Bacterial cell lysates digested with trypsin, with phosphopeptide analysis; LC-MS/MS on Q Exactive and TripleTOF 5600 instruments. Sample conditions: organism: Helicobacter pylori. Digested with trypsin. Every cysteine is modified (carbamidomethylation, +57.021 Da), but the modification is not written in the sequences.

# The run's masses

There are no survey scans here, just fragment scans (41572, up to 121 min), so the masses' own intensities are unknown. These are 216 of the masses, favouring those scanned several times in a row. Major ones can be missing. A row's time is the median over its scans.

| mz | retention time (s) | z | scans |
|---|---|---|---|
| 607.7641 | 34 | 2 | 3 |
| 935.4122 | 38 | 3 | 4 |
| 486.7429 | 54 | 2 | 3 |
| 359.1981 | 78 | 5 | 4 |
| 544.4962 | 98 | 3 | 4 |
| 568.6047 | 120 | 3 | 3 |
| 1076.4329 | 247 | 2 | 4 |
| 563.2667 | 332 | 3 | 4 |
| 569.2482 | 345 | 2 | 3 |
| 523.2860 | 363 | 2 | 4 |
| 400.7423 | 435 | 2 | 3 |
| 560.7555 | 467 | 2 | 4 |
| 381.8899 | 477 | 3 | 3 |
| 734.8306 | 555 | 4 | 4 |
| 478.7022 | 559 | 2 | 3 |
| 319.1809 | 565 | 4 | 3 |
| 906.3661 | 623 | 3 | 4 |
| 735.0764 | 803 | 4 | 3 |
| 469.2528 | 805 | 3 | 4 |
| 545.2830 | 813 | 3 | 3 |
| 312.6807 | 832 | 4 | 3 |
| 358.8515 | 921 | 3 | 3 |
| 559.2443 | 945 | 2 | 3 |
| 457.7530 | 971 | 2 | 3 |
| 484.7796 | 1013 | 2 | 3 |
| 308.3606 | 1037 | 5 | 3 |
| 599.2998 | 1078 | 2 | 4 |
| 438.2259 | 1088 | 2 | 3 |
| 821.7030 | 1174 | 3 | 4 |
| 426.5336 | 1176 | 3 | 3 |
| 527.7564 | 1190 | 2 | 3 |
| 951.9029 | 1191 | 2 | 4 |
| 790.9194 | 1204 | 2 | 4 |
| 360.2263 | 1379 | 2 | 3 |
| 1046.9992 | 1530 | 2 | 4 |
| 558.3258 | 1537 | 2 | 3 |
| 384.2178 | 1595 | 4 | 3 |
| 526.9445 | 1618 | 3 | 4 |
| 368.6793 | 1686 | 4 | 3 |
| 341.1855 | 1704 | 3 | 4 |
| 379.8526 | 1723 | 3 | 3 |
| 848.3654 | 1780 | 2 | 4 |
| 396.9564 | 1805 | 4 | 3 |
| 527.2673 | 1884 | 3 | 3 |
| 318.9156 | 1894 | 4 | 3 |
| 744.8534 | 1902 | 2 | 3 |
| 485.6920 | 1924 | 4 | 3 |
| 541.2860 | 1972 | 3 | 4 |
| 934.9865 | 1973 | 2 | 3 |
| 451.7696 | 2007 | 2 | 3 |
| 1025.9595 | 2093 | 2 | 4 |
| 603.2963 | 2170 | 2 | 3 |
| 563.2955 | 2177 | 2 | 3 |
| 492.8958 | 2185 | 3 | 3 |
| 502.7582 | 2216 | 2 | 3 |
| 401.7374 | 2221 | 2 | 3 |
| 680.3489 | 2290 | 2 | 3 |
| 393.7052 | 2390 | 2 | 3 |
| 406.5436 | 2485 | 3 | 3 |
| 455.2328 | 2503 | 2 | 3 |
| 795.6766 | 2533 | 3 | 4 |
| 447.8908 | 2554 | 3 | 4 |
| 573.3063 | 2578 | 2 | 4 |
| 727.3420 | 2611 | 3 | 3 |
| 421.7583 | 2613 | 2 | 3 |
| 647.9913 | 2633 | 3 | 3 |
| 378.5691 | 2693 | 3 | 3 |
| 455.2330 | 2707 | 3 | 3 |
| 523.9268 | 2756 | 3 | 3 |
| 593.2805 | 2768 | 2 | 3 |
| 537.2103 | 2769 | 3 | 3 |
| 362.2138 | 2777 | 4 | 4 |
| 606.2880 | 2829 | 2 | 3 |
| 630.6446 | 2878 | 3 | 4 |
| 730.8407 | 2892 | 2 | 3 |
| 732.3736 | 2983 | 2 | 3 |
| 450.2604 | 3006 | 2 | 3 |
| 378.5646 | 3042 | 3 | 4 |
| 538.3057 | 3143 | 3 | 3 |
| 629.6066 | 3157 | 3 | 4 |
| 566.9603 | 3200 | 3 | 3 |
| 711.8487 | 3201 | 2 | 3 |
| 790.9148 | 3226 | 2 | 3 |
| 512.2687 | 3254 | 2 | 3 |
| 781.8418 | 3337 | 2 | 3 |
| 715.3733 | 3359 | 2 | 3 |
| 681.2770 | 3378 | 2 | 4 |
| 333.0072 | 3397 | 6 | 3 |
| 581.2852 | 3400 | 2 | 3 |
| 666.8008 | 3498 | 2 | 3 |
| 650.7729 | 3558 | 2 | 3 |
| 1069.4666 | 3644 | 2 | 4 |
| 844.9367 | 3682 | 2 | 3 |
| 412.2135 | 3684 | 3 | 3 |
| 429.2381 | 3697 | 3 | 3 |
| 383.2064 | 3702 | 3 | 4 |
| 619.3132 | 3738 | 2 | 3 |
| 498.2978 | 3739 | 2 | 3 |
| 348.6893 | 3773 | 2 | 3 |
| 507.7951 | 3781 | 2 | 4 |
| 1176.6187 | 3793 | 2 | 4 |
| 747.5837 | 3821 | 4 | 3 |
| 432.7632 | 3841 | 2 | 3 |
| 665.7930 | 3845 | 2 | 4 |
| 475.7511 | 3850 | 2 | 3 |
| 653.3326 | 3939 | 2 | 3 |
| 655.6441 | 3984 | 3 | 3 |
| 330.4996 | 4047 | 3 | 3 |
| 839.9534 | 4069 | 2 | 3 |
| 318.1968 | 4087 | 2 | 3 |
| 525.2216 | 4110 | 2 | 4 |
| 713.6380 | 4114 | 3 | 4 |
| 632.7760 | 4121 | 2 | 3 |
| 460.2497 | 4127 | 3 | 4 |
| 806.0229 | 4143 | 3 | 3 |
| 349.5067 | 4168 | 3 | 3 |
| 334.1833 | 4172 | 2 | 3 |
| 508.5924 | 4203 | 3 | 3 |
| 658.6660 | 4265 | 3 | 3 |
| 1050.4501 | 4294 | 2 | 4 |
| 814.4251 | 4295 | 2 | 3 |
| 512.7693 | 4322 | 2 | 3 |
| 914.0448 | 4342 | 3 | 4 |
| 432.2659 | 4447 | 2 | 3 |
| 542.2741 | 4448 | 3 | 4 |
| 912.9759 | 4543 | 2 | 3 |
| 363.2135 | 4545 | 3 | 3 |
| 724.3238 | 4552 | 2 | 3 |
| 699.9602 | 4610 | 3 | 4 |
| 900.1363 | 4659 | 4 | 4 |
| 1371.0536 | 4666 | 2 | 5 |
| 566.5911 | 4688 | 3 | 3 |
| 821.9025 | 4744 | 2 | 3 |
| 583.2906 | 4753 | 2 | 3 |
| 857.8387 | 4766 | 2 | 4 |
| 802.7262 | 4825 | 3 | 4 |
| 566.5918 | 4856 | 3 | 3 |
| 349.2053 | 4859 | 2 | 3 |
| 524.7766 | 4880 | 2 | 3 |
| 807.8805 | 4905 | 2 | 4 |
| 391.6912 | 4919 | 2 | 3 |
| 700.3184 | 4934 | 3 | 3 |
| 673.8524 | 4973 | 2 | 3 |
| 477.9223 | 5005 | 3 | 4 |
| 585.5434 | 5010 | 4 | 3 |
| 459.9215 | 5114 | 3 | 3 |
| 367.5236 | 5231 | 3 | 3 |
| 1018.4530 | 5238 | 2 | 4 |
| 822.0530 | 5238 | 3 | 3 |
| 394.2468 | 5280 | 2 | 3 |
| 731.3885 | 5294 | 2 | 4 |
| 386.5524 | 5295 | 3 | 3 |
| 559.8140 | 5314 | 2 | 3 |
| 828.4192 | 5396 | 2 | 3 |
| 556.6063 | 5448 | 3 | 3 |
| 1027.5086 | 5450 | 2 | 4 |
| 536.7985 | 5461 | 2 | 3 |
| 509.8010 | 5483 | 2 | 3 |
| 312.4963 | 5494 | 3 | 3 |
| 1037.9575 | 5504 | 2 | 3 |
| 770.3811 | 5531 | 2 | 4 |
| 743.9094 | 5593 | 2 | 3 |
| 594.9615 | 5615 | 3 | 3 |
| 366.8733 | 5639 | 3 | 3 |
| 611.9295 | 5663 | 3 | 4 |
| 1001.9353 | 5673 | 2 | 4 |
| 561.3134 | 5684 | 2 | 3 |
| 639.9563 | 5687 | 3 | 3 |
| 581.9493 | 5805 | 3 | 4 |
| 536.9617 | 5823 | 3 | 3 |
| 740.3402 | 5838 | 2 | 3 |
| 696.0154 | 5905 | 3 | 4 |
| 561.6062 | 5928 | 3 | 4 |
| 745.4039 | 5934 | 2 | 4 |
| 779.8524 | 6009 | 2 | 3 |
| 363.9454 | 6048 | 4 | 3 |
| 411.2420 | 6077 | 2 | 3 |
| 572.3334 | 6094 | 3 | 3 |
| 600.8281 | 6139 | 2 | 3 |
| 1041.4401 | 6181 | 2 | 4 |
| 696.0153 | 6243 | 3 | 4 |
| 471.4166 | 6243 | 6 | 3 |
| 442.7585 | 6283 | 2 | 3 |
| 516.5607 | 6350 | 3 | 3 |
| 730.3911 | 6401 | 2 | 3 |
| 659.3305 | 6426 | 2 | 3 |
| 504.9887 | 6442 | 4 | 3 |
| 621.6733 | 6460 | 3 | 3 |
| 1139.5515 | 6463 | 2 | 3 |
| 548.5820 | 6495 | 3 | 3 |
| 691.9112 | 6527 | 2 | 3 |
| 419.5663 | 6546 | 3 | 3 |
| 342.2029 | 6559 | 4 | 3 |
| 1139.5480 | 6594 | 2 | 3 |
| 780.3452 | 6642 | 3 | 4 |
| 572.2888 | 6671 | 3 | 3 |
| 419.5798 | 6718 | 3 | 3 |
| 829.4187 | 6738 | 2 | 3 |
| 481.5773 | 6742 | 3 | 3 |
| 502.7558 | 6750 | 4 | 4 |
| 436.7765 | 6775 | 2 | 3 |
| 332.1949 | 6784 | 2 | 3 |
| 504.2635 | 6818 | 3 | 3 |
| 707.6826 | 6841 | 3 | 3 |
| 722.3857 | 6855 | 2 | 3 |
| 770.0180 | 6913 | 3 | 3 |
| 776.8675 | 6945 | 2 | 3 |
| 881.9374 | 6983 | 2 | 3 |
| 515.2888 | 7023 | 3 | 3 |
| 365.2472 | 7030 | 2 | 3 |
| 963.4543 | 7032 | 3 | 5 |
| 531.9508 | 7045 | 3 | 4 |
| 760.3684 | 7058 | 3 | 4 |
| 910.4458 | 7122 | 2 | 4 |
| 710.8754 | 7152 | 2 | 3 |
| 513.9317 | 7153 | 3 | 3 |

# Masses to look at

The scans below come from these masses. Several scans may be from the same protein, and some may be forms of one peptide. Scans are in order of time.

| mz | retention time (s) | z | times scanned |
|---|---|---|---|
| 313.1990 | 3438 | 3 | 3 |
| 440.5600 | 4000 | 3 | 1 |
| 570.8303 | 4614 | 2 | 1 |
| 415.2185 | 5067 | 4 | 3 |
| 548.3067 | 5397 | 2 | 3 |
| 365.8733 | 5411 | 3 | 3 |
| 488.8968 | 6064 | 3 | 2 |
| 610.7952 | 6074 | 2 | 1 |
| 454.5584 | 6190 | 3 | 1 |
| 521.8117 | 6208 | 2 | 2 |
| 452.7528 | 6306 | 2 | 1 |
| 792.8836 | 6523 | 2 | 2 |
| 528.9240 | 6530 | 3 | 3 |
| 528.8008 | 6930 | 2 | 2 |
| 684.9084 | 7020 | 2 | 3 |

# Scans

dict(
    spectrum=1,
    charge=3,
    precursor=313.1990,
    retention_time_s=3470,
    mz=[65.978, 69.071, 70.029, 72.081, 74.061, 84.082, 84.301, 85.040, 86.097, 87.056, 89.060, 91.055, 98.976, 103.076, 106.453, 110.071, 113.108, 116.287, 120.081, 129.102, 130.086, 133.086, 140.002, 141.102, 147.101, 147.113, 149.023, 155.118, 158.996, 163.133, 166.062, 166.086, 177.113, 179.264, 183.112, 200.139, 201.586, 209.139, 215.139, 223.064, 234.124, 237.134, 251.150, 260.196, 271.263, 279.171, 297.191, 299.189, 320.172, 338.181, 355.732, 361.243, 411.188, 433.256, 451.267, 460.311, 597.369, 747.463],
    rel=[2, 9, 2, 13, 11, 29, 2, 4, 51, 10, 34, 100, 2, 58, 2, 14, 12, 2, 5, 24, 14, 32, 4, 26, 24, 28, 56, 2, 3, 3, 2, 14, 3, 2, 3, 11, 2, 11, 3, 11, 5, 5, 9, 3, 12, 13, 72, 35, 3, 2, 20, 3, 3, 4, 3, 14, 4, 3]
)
ID: NLIHVTIK
Confidence in the match: 99%
Source protein: Small ribosomal subunit protein uS5 (rpsE, P66572)
Fragment annotation: 86.10 [imm L/I], 299.19 [y5++], 84.08 [imm K-NH3], 147.11 [y1], 129.10 [y1-H2O], 355.73 [y6++], 130.09 [y1-NH3], 460.31 [y4], 110.07 [imm H], 72.08 [imm V], 200.14 [a2], 74.06 [y1++], 87.06 [a1], 597.37 [y5], 361.24 [y3], 451.27 [int(IHVT)], 320.17 [int(HVT-H2O)], 260.20 [y2], 338.18 [int(HVT)]

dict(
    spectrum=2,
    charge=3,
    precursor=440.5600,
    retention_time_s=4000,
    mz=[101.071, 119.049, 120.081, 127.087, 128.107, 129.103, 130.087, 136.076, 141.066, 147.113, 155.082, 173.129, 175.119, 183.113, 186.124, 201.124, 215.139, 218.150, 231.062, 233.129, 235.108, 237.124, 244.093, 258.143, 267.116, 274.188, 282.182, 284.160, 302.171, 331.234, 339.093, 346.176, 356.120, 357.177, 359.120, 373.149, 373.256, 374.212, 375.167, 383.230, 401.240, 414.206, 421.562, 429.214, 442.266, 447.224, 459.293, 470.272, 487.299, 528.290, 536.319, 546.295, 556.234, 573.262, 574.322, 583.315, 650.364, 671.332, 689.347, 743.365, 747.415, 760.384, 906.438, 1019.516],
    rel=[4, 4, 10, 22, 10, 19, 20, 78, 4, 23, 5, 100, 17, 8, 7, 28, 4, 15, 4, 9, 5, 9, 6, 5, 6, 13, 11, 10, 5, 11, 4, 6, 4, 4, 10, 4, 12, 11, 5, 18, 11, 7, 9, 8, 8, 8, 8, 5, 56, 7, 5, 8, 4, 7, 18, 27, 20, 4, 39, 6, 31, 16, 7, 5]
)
ID: SLGSNNPYNVVR
Confidence in the match: 99%
Source protein: Small ribosomal subunit protein uS5 (rpsE, P66572)
Fragment annotation: 173.13 [a2], 136.08 [imm Y], 487.30 [y4], 747.42 [y6], 201.12 [b2], 650.36 [y5], 175.12 [y1], 274.19 [y2], 373.26 [y3], 374.21 [y6++], 183.11 [b2-H2O], 573.26 [b6], 258.14 [b3], 470.27 [y4-NH3], 375.17 [int(NPY)], 556.23 [b6-NH3], 373.15 [int(GSNN)]

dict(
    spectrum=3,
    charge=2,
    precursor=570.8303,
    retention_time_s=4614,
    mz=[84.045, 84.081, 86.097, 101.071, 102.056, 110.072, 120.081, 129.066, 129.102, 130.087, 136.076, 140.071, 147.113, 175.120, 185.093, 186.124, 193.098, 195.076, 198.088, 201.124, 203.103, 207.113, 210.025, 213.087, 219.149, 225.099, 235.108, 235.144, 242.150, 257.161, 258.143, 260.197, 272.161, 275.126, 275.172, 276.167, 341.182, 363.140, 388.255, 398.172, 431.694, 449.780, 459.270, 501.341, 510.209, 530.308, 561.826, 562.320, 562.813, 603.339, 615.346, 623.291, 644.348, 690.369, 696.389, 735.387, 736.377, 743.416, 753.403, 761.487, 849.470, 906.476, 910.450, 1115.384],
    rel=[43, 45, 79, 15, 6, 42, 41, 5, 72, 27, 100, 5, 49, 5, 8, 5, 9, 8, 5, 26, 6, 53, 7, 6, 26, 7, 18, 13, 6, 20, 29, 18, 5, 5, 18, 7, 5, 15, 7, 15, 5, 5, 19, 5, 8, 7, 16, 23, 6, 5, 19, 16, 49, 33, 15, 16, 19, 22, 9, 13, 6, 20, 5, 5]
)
ID: QNHFLLIQK
Confidence in the match: 99%
Source protein: DUF697 domain-containing protein (EC547_00310, A0AB37V2C5)
Fragment annotation: 86.10 [imm L/I], 129.10 [y1-H2O], 147.11 [y1], 84.08 [imm K-NH3], 84.05 [imm Q-NH3], 110.07 [imm H], 120.08 [imm F], 258.14 [y2-NH3], 130.09 [y1-NH3], 562.32 [precursor-NH3++], 257.16 [y2-H2O], 736.38 [b6-NH3], 275.17 [y2], 735.39 [b6-H2O], 561.83 [precursor-H2O++], 623.29 [b5-NH3], 101.07 [a1], 363.14 [b3-NH3], 761.49 [y6], 753.40 [b6], 510.21 [b4-NH3], 388.26 [y3], 225.10 [b2-H2O], 849.47 [b7-NH3], 449.78 [y7++], 501.34 [y4]

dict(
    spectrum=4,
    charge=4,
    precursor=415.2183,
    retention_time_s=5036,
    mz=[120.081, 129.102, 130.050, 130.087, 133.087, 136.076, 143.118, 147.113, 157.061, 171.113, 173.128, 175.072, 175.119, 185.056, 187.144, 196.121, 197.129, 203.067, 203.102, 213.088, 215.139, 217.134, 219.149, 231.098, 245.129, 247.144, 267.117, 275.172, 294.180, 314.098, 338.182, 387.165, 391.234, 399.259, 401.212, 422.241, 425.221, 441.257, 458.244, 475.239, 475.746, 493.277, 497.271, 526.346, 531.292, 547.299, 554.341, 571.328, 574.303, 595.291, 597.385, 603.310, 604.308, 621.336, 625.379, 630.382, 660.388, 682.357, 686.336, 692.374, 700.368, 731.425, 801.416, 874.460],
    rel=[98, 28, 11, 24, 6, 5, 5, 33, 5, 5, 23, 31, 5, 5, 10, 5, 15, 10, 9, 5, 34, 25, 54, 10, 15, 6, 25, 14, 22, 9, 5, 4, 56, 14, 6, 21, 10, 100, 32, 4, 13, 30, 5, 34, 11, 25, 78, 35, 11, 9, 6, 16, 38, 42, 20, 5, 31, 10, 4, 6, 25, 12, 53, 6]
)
ID: FVSLHHQTLGM[+15.9949]PFK
Confidence in the match: 99%
Source protein: Histidine--tRNA ligase (hisS, P56455)
Fragment annotation: 120.08 [imm F], 391.23 [y3], 219.15 [a2], 147.11 [y1], 129.10 [y1-H2O], 130.09 [y1-NH3], 294.18 [y2], 475.75 [b8++], 531.29 [y5-CH4SO], 425.22 [b7++], 595.29 [y5], 247.14 [b2], 338.18 [int(SLH)], 196.12 [y3++], 475.24 [int(SLHH)]
Further peaks fit a co-eluting peptide: RVANLAQAFGAK (3+), giving 275.17 [y3], 422.24 [y4], 441.26 [b4], 493.28 [y5], 554.34 [b5], 621.34 [y6], 625.38 [b6], 692.37 [y7]

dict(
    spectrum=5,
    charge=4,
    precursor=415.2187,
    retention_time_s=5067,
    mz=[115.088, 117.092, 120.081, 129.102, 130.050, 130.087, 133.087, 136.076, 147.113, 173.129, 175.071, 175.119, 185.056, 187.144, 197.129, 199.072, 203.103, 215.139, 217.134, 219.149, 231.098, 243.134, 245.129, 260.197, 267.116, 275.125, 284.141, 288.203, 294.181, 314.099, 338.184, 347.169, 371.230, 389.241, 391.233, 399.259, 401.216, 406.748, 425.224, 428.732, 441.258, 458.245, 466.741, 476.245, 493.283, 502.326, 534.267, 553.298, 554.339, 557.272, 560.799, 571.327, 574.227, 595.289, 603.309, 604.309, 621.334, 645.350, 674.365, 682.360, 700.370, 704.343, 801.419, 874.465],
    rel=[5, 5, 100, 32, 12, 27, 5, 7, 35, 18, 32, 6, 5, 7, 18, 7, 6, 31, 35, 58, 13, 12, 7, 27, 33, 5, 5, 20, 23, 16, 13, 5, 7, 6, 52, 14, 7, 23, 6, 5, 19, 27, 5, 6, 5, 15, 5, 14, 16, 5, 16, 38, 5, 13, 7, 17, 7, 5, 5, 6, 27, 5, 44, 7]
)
Same precursor as scan 4. Shared peaks include that scan's b7++, y1, y2, y3 and y5.
ID: FVSLHHQTLGM[+15.9949]PFK
Confidence in the match: 90%
Source protein: Histidine--tRNA ligase (hisS, P56455)
Fragment annotation: 120.08 [imm F], 219.15 [a2], 391.23 [y3], 147.11 [y1], 129.10 [y1-H2O], 130.09 [y1-NH3], 294.18 [y2], 560.80 [b10++], 595.29 [y5], 338.18 [int(SLH)], 425.22 [b7++], 466.74 [b8-H2O++]

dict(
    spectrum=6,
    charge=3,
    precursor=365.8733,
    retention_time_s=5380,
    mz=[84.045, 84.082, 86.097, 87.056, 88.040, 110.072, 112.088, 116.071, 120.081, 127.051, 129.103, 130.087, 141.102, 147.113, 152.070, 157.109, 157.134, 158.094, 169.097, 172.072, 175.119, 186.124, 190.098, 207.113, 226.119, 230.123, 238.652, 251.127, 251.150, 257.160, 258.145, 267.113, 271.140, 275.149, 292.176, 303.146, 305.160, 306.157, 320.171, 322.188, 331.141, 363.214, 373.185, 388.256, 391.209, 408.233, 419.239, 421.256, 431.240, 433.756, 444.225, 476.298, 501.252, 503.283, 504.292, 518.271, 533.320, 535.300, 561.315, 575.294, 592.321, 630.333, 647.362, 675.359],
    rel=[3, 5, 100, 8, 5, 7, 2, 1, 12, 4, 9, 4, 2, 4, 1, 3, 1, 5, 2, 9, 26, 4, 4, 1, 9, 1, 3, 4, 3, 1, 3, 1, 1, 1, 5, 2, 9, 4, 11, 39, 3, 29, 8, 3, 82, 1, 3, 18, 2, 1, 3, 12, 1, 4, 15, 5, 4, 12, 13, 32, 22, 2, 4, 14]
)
ID: RYAIGNVFR
Confidence in the match: 99%
Source protein: Histidine--tRNA ligase (hisS, P56455)
Fragment annotation: 86.10 [imm L/I], 391.21 [b3], 322.19 [y2], 575.29 [y5-NH3], 363.21 [a3], 175.12 [y1], 592.32 [y5], 421.26 [y3], 504.29 [b4], 675.36 [b6], 561.32 [b5], 476.30 [a4], 535.30 [y4], 120.08 [imm F], 320.17 [b2], 305.16 [y2-NH3], 172.07 [int(GN)], 87.06 [imm N], 158.09 [y1-NH3], 518.27 [y4-NH3], 292.18 [a2], 533.32 [a5], 647.36 [a6], 157.11 [y1-H2O], 303.15 [b2-NH3], 112.09 [imm R-NH3], 271.14 [int(GNV)]

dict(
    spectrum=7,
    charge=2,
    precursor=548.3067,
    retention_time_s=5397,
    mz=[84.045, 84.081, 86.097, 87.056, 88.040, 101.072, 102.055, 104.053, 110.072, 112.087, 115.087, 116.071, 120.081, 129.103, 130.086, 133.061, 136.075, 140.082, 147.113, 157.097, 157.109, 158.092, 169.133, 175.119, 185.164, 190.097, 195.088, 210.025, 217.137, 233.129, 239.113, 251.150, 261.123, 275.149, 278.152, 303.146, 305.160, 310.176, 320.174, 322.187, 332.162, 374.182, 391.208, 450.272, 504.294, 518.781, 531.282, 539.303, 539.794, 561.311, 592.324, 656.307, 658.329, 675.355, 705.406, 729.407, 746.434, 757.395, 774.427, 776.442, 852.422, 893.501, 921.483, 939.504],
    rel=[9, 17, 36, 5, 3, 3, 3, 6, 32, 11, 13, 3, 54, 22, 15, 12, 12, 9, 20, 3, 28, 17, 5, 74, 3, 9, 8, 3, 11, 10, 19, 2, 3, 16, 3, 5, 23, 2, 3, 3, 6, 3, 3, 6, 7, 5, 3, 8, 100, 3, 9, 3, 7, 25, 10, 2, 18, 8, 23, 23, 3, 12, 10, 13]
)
The same neutral mass as scan 6, in a different charge state and at about the same time. The peaks in common include scan 6's b2, b3, b4, b5, b6, y1, y2 and y5.
ID: RYAIGNVFR
Confidence in the match: 99%
Source protein: Histidine--tRNA ligase (hisS, P56455)
Fragment annotation: 539.79 [precursor-NH3++], 175.12 [y1], 120.08 [imm F], 86.10 [imm L/I], 157.11 [y1-H2O], 675.36 [b6], 774.43 [b7], 776.44 [y7], 305.16 [y2-NH3], 746.43 [a7], 158.09 [y1-NH3], 939.50 [y8], 136.08 [imm Y], 893.50 [a8], 112.09 [imm R-NH3], 705.41 [y6], 921.48 [b8], 592.32 [y5], 539.30 [precursor-H2O++], 757.40 [b7-NH3], 504.29 [b4], 658.33 [b6-NH3], 303.15 [b2-NH3], 87.06 [imm N], 561.31 [b5], 320.17 [b2], 322.19 [y2], 391.21 [b3], 374.18 [b3-NH3]

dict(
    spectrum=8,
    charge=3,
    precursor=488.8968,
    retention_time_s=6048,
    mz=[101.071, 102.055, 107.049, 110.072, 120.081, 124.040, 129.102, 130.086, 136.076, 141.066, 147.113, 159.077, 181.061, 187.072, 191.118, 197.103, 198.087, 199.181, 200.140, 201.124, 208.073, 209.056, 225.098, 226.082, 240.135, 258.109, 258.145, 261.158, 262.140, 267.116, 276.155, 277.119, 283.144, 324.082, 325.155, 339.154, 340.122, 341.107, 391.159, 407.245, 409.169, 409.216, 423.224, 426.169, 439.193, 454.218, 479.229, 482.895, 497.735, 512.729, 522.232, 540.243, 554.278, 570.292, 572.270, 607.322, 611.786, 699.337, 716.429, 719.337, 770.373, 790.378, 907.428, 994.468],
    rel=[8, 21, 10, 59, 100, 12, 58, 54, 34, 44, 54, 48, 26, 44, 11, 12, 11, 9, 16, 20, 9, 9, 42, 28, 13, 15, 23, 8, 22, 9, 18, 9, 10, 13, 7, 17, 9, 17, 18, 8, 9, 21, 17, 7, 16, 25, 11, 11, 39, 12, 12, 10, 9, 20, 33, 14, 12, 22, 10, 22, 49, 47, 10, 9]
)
ID: QNDLSHAEFFEK
Confidence in the match: 99%
Source protein: Histidine--tRNA ligase (hisS, P56455)
Fragment annotation: 120.08 [imm F], 110.07 [imm H], 129.10 [y1-H2O], 130.09 [y1-NH3], 147.11 [y1], 770.37 [y6], 225.10 [b2-H2O], 497.74 [y8++], 226.08 [b2-NH3], 454.22 [y7++], 258.15 [y2-H2O], 699.34 [y5], 102.06 [imm E], 570.29 [y4], 201.12 [int(LS)], 276.16 [y2], 341.11 [b3-NH3], 339.15 [b6-H2O++], 423.22 [y3], 439.19 [b8-H2O++], 611.79 [y10++], 512.73 [b9-H2O++], 482.90 [precursor-H2O+++], 907.43 [y7], 540.24 [b5-H2O], 340.12 [b3-H2O], 277.12 [int(EF)], 994.47 [y8], 554.28 [y9++], 101.07 [a1]
Further peaks fit a co-eluting peptide: GEAFYFDK (2+), giving 187.07 [b2], 258.11 [b3], 262.14 [y2], 572.27 [y4], 719.34 [y5], 790.38 [y6]

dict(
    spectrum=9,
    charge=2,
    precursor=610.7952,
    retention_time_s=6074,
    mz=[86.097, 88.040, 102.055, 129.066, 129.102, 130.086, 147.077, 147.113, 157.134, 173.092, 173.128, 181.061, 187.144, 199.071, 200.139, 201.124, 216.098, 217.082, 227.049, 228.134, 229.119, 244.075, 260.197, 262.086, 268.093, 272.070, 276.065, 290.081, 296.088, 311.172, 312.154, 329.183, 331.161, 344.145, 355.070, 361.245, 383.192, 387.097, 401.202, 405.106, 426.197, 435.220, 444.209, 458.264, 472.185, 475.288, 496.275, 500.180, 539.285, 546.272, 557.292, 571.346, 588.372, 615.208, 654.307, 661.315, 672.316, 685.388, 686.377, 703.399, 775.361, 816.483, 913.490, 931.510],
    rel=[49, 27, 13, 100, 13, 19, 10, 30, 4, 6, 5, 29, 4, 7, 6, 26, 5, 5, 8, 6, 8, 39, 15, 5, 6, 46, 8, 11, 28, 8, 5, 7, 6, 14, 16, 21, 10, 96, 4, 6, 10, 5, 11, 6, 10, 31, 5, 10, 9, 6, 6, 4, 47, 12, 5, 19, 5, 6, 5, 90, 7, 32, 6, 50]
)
ID: ECDLDLNTIK
Confidence in the match: 99%
Source protein: a variant or close relative of Histidine--tRNA ligase (hisS, P56455)
Fragment annotation: 387.10 [b3-H2O], 703.40 [y6], 931.51 [y8], 86.10 [imm L/I], 588.37 [y5], 272.07 [b2-H2O], 816.48 [y7], 475.29 [y4], 147.11 [y1], 88.04 [imm D], 201.12 [int(DL-CO)], 361.25 [y3], 130.09 [y1-NH3], 260.20 [y2], 344.15 [int(DLD)], 129.10 [y1-H2O], 102.06 [a1], 615.21 [b5-H2O], 290.08 [b2], 444.21 [int(DLNT)], 500.18 [b4-H2O], 229.12 [int(DL)], 311.17 [int(LNT-H2O)], 276.07 [int(CD)], 329.18 [int(LNT)], 458.26 [y4-NH3], 200.14 [int(LN-CO)], 405.11 [b3], 546.27 [y9++], 228.13 [int(LN)], 685.39 [y6-H2O], 216.10 [int(NT)], 262.09 [a2], 686.38 [y6-NH3], 571.35 [y5-NH3]

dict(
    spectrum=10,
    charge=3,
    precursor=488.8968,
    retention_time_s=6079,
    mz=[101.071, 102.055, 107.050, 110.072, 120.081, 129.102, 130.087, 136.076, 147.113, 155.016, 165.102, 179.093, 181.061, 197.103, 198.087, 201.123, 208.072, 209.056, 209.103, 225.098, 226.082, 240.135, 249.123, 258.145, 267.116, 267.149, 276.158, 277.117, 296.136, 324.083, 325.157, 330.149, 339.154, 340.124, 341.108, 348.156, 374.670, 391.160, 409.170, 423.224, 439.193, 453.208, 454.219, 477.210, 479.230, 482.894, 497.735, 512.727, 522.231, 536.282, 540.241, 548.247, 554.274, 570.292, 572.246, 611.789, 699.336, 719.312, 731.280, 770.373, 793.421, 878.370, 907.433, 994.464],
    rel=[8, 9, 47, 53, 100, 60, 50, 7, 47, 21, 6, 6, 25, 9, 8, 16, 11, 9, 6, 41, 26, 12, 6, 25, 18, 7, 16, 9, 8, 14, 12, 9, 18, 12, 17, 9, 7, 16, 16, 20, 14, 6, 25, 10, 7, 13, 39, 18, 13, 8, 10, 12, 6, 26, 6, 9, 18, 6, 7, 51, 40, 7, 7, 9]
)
Same precursor as scan 8. The peaks in common include that scan's y5, y6, y7, y7++, y8, y8++, y9++ and y10++.
ID: QNDLSHAEFFEK
Confidence in the match: 99%
Source protein: Histidine--tRNA ligase (hisS, P56455)
Fragment annotation: 120.08 [imm F], 129.10 [y1-H2O], 110.07 [imm H], 770.37 [y6], 130.09 [y1-NH3], 147.11 [y1], 225.10 [b2-H2O], 497.74 [y8++], 226.08 [b2-NH3], 570.29 [y4], 454.22 [y7++], 258.15 [y2-H2O], 423.22 [y3], 339.15 [b6-H2O++], 699.34 [y5], 512.73 [b9-H2O++], 341.11 [b3-NH3], 276.16 [y2], 201.12 [int(LS)], 439.19 [b8-H2O++], 482.89 [precursor-H2O+++], 340.12 [b3-H2O], 540.24 [b5-H2O], 994.46 [y8], 611.79 [y10++], 277.12 [int(EF)], 102.06 [imm E], 348.16 [b6++], 101.07 [a1], 296.14 [int(SHA)], 907.43 [y7], 878.37 [b8-NH3], 374.67 [b7-H2O++], 453.21 [b4-H2O], 554.27 [y9++], 209.10 [int(HA)], 249.12 [int(EF-CO)]

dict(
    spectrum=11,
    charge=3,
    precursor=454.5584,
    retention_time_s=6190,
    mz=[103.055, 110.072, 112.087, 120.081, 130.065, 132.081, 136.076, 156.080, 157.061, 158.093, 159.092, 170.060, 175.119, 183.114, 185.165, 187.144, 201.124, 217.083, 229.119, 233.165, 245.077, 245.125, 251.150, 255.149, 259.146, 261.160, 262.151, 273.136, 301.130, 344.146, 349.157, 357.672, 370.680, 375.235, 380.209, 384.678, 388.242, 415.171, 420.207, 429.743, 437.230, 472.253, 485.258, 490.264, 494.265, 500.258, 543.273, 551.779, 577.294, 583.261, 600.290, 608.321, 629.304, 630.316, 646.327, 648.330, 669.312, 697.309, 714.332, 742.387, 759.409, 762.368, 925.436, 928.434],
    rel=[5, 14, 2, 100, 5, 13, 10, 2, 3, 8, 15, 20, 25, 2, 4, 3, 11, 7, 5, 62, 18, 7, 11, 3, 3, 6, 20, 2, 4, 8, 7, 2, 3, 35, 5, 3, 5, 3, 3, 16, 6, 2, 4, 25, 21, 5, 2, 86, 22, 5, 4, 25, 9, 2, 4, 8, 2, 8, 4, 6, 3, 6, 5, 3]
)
ID: WLHYNASDLSR
Confidence in the match: 99%
Source protein: Chemotaxis protein CheV (HGK51_03020, A0ABD7CBV4)
Fragment annotation: 375.24 [y3], 490.26 [y4], 175.12 [y1], 577.29 [y5], 262.15 [y2], 159.09 [imm W], 110.07 [imm H], 136.08 [imm Y], 697.31 [b5-NH3], 158.09 [y1-NH3], 648.33 [y6], 245.13 [y2-NH3], 349.16 [b5-NH3++], 437.23 [b3], 762.37 [y7], 925.44 [y8], 714.33 [b5], 600.29 [b4], 415.17 [int(HYN)], 384.68 [b6-NH3++], 472.25 [y4-H2O], 357.67 [b5++], 630.32 [y6-H2O], 112.09 [imm R-NH3]

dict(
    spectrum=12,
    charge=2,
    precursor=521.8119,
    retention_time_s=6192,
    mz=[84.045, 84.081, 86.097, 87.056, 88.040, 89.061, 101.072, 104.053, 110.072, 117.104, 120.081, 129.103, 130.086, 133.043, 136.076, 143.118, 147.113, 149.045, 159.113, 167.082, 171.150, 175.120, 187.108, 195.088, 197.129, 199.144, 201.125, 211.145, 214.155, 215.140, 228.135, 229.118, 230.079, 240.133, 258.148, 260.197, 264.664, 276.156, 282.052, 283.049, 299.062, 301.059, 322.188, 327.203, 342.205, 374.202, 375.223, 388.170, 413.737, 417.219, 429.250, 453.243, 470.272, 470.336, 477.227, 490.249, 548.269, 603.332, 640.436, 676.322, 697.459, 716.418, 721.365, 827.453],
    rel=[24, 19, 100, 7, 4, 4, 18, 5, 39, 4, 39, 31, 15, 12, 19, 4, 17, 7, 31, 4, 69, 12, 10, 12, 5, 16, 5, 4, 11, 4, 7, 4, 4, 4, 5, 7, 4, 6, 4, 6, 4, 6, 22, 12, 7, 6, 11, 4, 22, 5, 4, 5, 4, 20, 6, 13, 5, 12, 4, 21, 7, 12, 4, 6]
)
ID: VVQILDVEK
Confidence in the match: 99%
Source protein: Chemotaxis protein CheV (HGK51_03020, A0ABD7CBV4)
Fragment annotation: 86.10 [imm L/I], 171.15 [a2], 129.10 [y1-H2O], 84.05 [imm E-H2O], 413.74 [y7-H2O++], 84.08 [imm K-NH3], 101.07 [imm Q], 147.11 [y1], 199.14 [b2], 130.09 [y1-NH3], 490.25 [y4], 327.20 [b3], 603.33 [y5], 716.42 [y6], 375.22 [y3], 342.21 [int(ILD)], 276.16 [y2], 827.45 [y7-NH3], 258.15 [y2-H2O], 88.04 [imm D]

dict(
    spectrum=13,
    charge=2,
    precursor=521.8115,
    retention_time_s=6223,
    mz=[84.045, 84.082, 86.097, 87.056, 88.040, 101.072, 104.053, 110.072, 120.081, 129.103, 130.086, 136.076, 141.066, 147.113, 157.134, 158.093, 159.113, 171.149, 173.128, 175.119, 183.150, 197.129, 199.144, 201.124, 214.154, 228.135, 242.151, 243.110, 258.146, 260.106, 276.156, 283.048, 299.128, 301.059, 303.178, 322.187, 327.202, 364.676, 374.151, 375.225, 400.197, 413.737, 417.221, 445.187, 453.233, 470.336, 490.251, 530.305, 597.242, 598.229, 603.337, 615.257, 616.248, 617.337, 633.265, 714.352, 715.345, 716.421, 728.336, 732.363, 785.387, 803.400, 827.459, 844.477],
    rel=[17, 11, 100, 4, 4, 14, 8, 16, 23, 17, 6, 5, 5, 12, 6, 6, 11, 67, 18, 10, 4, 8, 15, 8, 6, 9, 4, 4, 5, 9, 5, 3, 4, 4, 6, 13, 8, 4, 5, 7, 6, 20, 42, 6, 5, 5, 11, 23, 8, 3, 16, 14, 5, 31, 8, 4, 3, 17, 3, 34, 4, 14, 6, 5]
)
Same precursor as scan 12. The peaks in common include scan 12's b2, b3, y1, y2, y3, y4, y5 and y6.
ID: VVQILDVEK
Confidence in the match: 99%
Source protein: Chemotaxis protein CheV (HGK51_03020, A0ABD7CBV4)
Fragment annotation: 86.10 [imm L/I], 171.15 [a2], 413.74 [y7-H2O++], 129.10 [y1-H2O], 84.05 [imm E-H2O], 716.42 [y6], 603.34 [y5], 199.14 [b2], 101.07 [imm Q], 147.11 [y1], 490.25 [y4], 84.08 [imm K-NH3], 327.20 [b3], 375.23 [y3], 130.09 [y1-NH3], 844.48 [y7], 276.16 [y2], 258.15 [y2-H2O], 88.04 [imm D]

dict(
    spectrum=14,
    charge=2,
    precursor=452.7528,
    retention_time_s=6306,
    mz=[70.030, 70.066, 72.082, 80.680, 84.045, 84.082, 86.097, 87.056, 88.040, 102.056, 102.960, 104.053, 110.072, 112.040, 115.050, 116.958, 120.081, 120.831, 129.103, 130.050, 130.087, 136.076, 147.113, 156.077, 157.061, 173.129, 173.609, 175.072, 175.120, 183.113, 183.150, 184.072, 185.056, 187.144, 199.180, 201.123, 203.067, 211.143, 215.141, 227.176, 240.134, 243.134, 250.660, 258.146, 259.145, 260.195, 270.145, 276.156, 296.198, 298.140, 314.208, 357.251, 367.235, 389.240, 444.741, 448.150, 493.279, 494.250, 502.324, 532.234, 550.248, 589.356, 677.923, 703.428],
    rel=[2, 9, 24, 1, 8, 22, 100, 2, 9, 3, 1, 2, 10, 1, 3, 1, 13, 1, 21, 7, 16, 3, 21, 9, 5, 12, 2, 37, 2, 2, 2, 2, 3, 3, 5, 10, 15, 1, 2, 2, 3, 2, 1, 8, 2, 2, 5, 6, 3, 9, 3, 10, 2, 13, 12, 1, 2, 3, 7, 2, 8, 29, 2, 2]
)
ID: DSLSLLEK
Confidence in the match: 95%
Source protein: a variant or close relative of NADH-ubiquinone oxidoreductase subunit F (HPATCC43504_00530, A0AAD1DA93)
Fragment annotation: 86.10 [imm L/I], 175.07 [a2], 589.36 [y5], 84.08 [imm K-NH3], 129.10 [y1-H2O], 147.11 [y1], 130.09 [y1-NH3], 203.07 [b2], 389.24 [y3], 173.13 [int(SL-CO)], 201.12 [int(SL)], 298.14 [b3-H2O], 88.04 [a1], 258.15 [y2-H2O], 84.05 [imm E-H2O], 502.32 [y4], 276.16 [y2], 199.18 [int(LL-CO)], 314.21 [int(LSL)], 185.06 [b2-H2O], 102.06 [imm E], 296.20 [int(LSL-H2O)], 183.11 [int(SL-H2O)], 243.13 [int(LE)], 215.14 [int(LE-CO)], 227.18 [int(LL)]

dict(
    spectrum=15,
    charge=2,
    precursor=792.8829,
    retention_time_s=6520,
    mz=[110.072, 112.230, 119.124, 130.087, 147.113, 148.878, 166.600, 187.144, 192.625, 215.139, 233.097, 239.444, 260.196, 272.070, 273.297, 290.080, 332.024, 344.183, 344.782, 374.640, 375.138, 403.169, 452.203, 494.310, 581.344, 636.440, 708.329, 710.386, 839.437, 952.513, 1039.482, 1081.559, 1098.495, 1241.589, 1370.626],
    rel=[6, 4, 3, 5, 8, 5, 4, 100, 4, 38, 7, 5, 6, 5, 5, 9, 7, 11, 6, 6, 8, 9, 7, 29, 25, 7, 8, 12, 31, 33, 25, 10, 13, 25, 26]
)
ID: TLECELEESPHLK
Confidence in the match: 99%
Source protein: NADH-ubiquinone oxidoreductase subunit F (HPATCC43504_00530, A0AAD1DA93)
Fragment annotation: 187.14 [a2], 215.14 [b2], 952.51 [y8], 839.44 [y7], 494.31 [y4], 1370.63 [y11], 581.34 [y5], 1241.59 [y10], 710.39 [y6], 344.18 [b3], 1081.56 [y9], 403.17 [int(LEC)], 290.08 [int(EC)], 147.11 [y1], 260.20 [y2], 110.07 [imm H], 272.07 [int(EC-H2O)], 130.09 [y1-NH3]

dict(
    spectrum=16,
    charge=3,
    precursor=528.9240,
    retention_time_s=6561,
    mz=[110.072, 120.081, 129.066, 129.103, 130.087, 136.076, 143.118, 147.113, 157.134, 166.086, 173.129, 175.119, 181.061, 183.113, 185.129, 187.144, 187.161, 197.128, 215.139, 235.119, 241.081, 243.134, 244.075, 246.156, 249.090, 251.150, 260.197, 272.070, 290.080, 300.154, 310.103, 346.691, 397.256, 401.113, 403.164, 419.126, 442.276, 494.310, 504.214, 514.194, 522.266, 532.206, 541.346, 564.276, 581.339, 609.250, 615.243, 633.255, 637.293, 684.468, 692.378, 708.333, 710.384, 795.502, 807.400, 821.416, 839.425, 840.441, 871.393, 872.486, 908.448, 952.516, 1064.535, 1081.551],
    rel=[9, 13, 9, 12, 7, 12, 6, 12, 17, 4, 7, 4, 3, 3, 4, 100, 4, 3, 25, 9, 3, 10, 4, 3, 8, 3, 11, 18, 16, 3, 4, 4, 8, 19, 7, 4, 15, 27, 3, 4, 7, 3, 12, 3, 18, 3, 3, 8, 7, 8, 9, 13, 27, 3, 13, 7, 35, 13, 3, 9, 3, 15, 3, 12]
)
Same neutral mass as scan 15, in a different charge state. Shared peaks include scan 15's y1, y2, y4, y5, y6, y7, y8 and y9.
ID: TLECELEESPHLK
Confidence in the match: 99%
Source protein: NADH-ubiquinone oxidoreductase subunit F (HPATCC43504_00530, A0AAD1DA93)
Fragment annotation: 187.14 [a2], 839.43 [y7], 710.38 [y6], 494.31 [y4], 215.14 [b2], 401.11 [int(ECE-H2O)], 581.34 [y5], 272.07 [int(EC-H2O)], 290.08 [int(EC)], 952.52 [y8], 129.10 [y1-H2O], 1081.55 [y9], 147.11 [y1], 260.20 [y2], 243.13 [int(LE)], 110.07 [imm H], 692.38 [y6-H2O], 235.12 [int(PH)], 397.26 [y3], 633.26 [b5], 821.42 [y7-H2O], 130.09 [y1-NH3], 403.16 [int(LEC)], 419.13 [int(ECE)], 346.69 [y6-H2O++], 197.13 [b2-H2O], 251.15 [int(HL)], 504.21 [b4], 532.21 [int(LECE)], 615.24 [b5-H2O], 1064.54 [y9-NH3]

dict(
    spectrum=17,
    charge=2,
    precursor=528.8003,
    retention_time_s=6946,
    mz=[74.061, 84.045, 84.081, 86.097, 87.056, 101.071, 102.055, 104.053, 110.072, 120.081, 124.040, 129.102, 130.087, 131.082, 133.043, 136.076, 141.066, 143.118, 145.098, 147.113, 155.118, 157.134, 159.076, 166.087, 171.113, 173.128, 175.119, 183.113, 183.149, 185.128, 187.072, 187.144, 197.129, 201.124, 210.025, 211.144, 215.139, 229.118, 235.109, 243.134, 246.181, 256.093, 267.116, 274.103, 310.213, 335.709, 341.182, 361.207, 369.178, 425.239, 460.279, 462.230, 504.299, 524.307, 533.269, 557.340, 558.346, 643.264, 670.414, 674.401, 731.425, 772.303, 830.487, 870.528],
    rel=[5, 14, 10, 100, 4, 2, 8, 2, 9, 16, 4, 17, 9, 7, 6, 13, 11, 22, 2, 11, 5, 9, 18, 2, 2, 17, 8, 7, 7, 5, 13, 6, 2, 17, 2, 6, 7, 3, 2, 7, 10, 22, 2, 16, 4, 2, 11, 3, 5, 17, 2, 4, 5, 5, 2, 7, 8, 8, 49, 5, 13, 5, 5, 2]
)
ID: GESIPLVDVK
Confidence in the match: 99%
Source protein: Chemotaxis protein CheV (HGK51_03020, A0ABD7CBV4)
Fragment annotation: 86.10 [imm L/I], 670.41 [y6], 256.09 [b3-H2O], 159.08 [a2], 173.13 [int(SI-CO)], 201.12 [int(SI)], 129.10 [y1-H2O], 425.24 [int(PLVD)], 274.10 [b3], 84.05 [imm E-H2O], 187.07 [b2], 147.11 [y1], 84.08 [imm K-NH3], 246.18 [y2], 130.09 [y1-NH3], 102.06 [imm E], 183.15 [int(IP-CO)], 183.11 [int(SI-H2O)], 211.14 [int(IP)], 369.18 [b4-H2O], 524.31 [int(PLVDV)], 310.21 [int(PLV)], 361.21 [y3], 460.28 [y4], 870.53 [y8], 335.71 [y6++]

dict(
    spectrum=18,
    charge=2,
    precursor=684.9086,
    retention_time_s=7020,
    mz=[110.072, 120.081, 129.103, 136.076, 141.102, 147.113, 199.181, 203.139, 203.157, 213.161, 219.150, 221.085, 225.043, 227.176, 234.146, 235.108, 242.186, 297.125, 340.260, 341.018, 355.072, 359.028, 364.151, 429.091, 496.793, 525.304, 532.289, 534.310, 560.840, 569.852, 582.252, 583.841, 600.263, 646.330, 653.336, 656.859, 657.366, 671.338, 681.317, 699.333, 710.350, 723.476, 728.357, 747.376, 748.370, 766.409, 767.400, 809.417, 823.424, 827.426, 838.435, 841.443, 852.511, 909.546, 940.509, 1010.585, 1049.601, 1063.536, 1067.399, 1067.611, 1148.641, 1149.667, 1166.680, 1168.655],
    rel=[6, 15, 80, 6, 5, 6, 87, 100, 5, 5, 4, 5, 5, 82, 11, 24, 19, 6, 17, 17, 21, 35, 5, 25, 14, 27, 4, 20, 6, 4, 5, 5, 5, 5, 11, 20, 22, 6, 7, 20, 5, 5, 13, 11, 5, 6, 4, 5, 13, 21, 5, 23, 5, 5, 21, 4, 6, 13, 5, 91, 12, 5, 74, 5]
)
ID: ILLKPASEGTGVIA
Confidence in the match: 99%
Source protein: Small ribosomal subunit protein uS5 (rpsE, P66572)
Fragment annotation: 203.14 [y2], 1067.61 [b11], 199.18 [a2], 227.18 [b2], 1166.68 [b12], 525.30 [b11-H2O++], 534.31 [b11++], 242.19 [int(LK)], 340.26 [b3], 496.79 [b10-H2O++], 1049.60 [b11-H2O], 852.51 [b8], 909.55 [b9], 723.48 [b7], 583.84 [b12++], 213.16 [int(VI)], 1149.67 [b12-NH3], 1010.59 [b10]

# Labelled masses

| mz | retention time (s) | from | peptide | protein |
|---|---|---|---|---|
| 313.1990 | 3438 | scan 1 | NLIHVTIK | rpsE |
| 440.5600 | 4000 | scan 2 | SLGSNNPYNVVR | rpsE |
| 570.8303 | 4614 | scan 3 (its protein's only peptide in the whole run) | QNHFLLIQK | DUF697 domain-containing protein (A0AB37V2C5) (rests on one peptide) |
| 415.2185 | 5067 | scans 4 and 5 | FVSLHHQTLGM[+15.9949]PFK | hisS |
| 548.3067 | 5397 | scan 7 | RYAIGNVFR | hisS |
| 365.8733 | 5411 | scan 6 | RYAIGNVFR | hisS |
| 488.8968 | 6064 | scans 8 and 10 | QNDLSHAEFFEK | hisS |
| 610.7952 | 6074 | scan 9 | ECDLDLNTIK | a variant or close relative of hisS |
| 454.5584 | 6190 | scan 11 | WLHYNASDLSR | Chemotaxis protein CheV (A0ABD7CBV4) |
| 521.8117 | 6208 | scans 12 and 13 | VVQILDVEK | Chemotaxis protein CheV (A0ABD7CBV4) |
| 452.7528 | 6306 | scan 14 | DSLSLLEK | a variant or close relative of NADH-ubiquinone oxidoreductase subunit F (A0AAD1DA93) |
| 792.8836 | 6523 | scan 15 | TLECELEESPHLK | NADH-ubiquinone oxidoreductase subunit F (A0AAD1DA93) |
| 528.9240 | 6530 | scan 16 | TLECELEESPHLK | NADH-ubiquinone oxidoreductase subunit F (A0AAD1DA93) |
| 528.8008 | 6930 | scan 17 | GESIPLVDVK | Chemotaxis protein CheV (A0ABD7CBV4) |
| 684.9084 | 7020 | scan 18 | ILLKPASEGTGVIA | rpsE |

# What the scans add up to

- Scans 1, 2 and 18: 3 peptides of Small ribosomal subunit protein uS5 (rpsE, P66572). These scans cover residues 68-75, 92-105 and 125-136 of its 147 residues.
- Scans 4, 5, 6, 7, 8, 9 and 10: 4 peptides of Histidine--tRNA ligase (hisS, P56455) or of its close relatives.
- Scans 11, 12, 13 and 17: 3 peptides of Chemotaxis protein CheV (HGK51_03020, A0ABD7CBV4). These scans cover residues 69-78, 80-90 and 157-165 of its 313 residues.
- Scans 14, 15 and 16: 2 peptides of NADH-ubiquinone oxidoreductase subunit F (HPATCC43504_00530, A0AAD1DA93) or of its close relatives.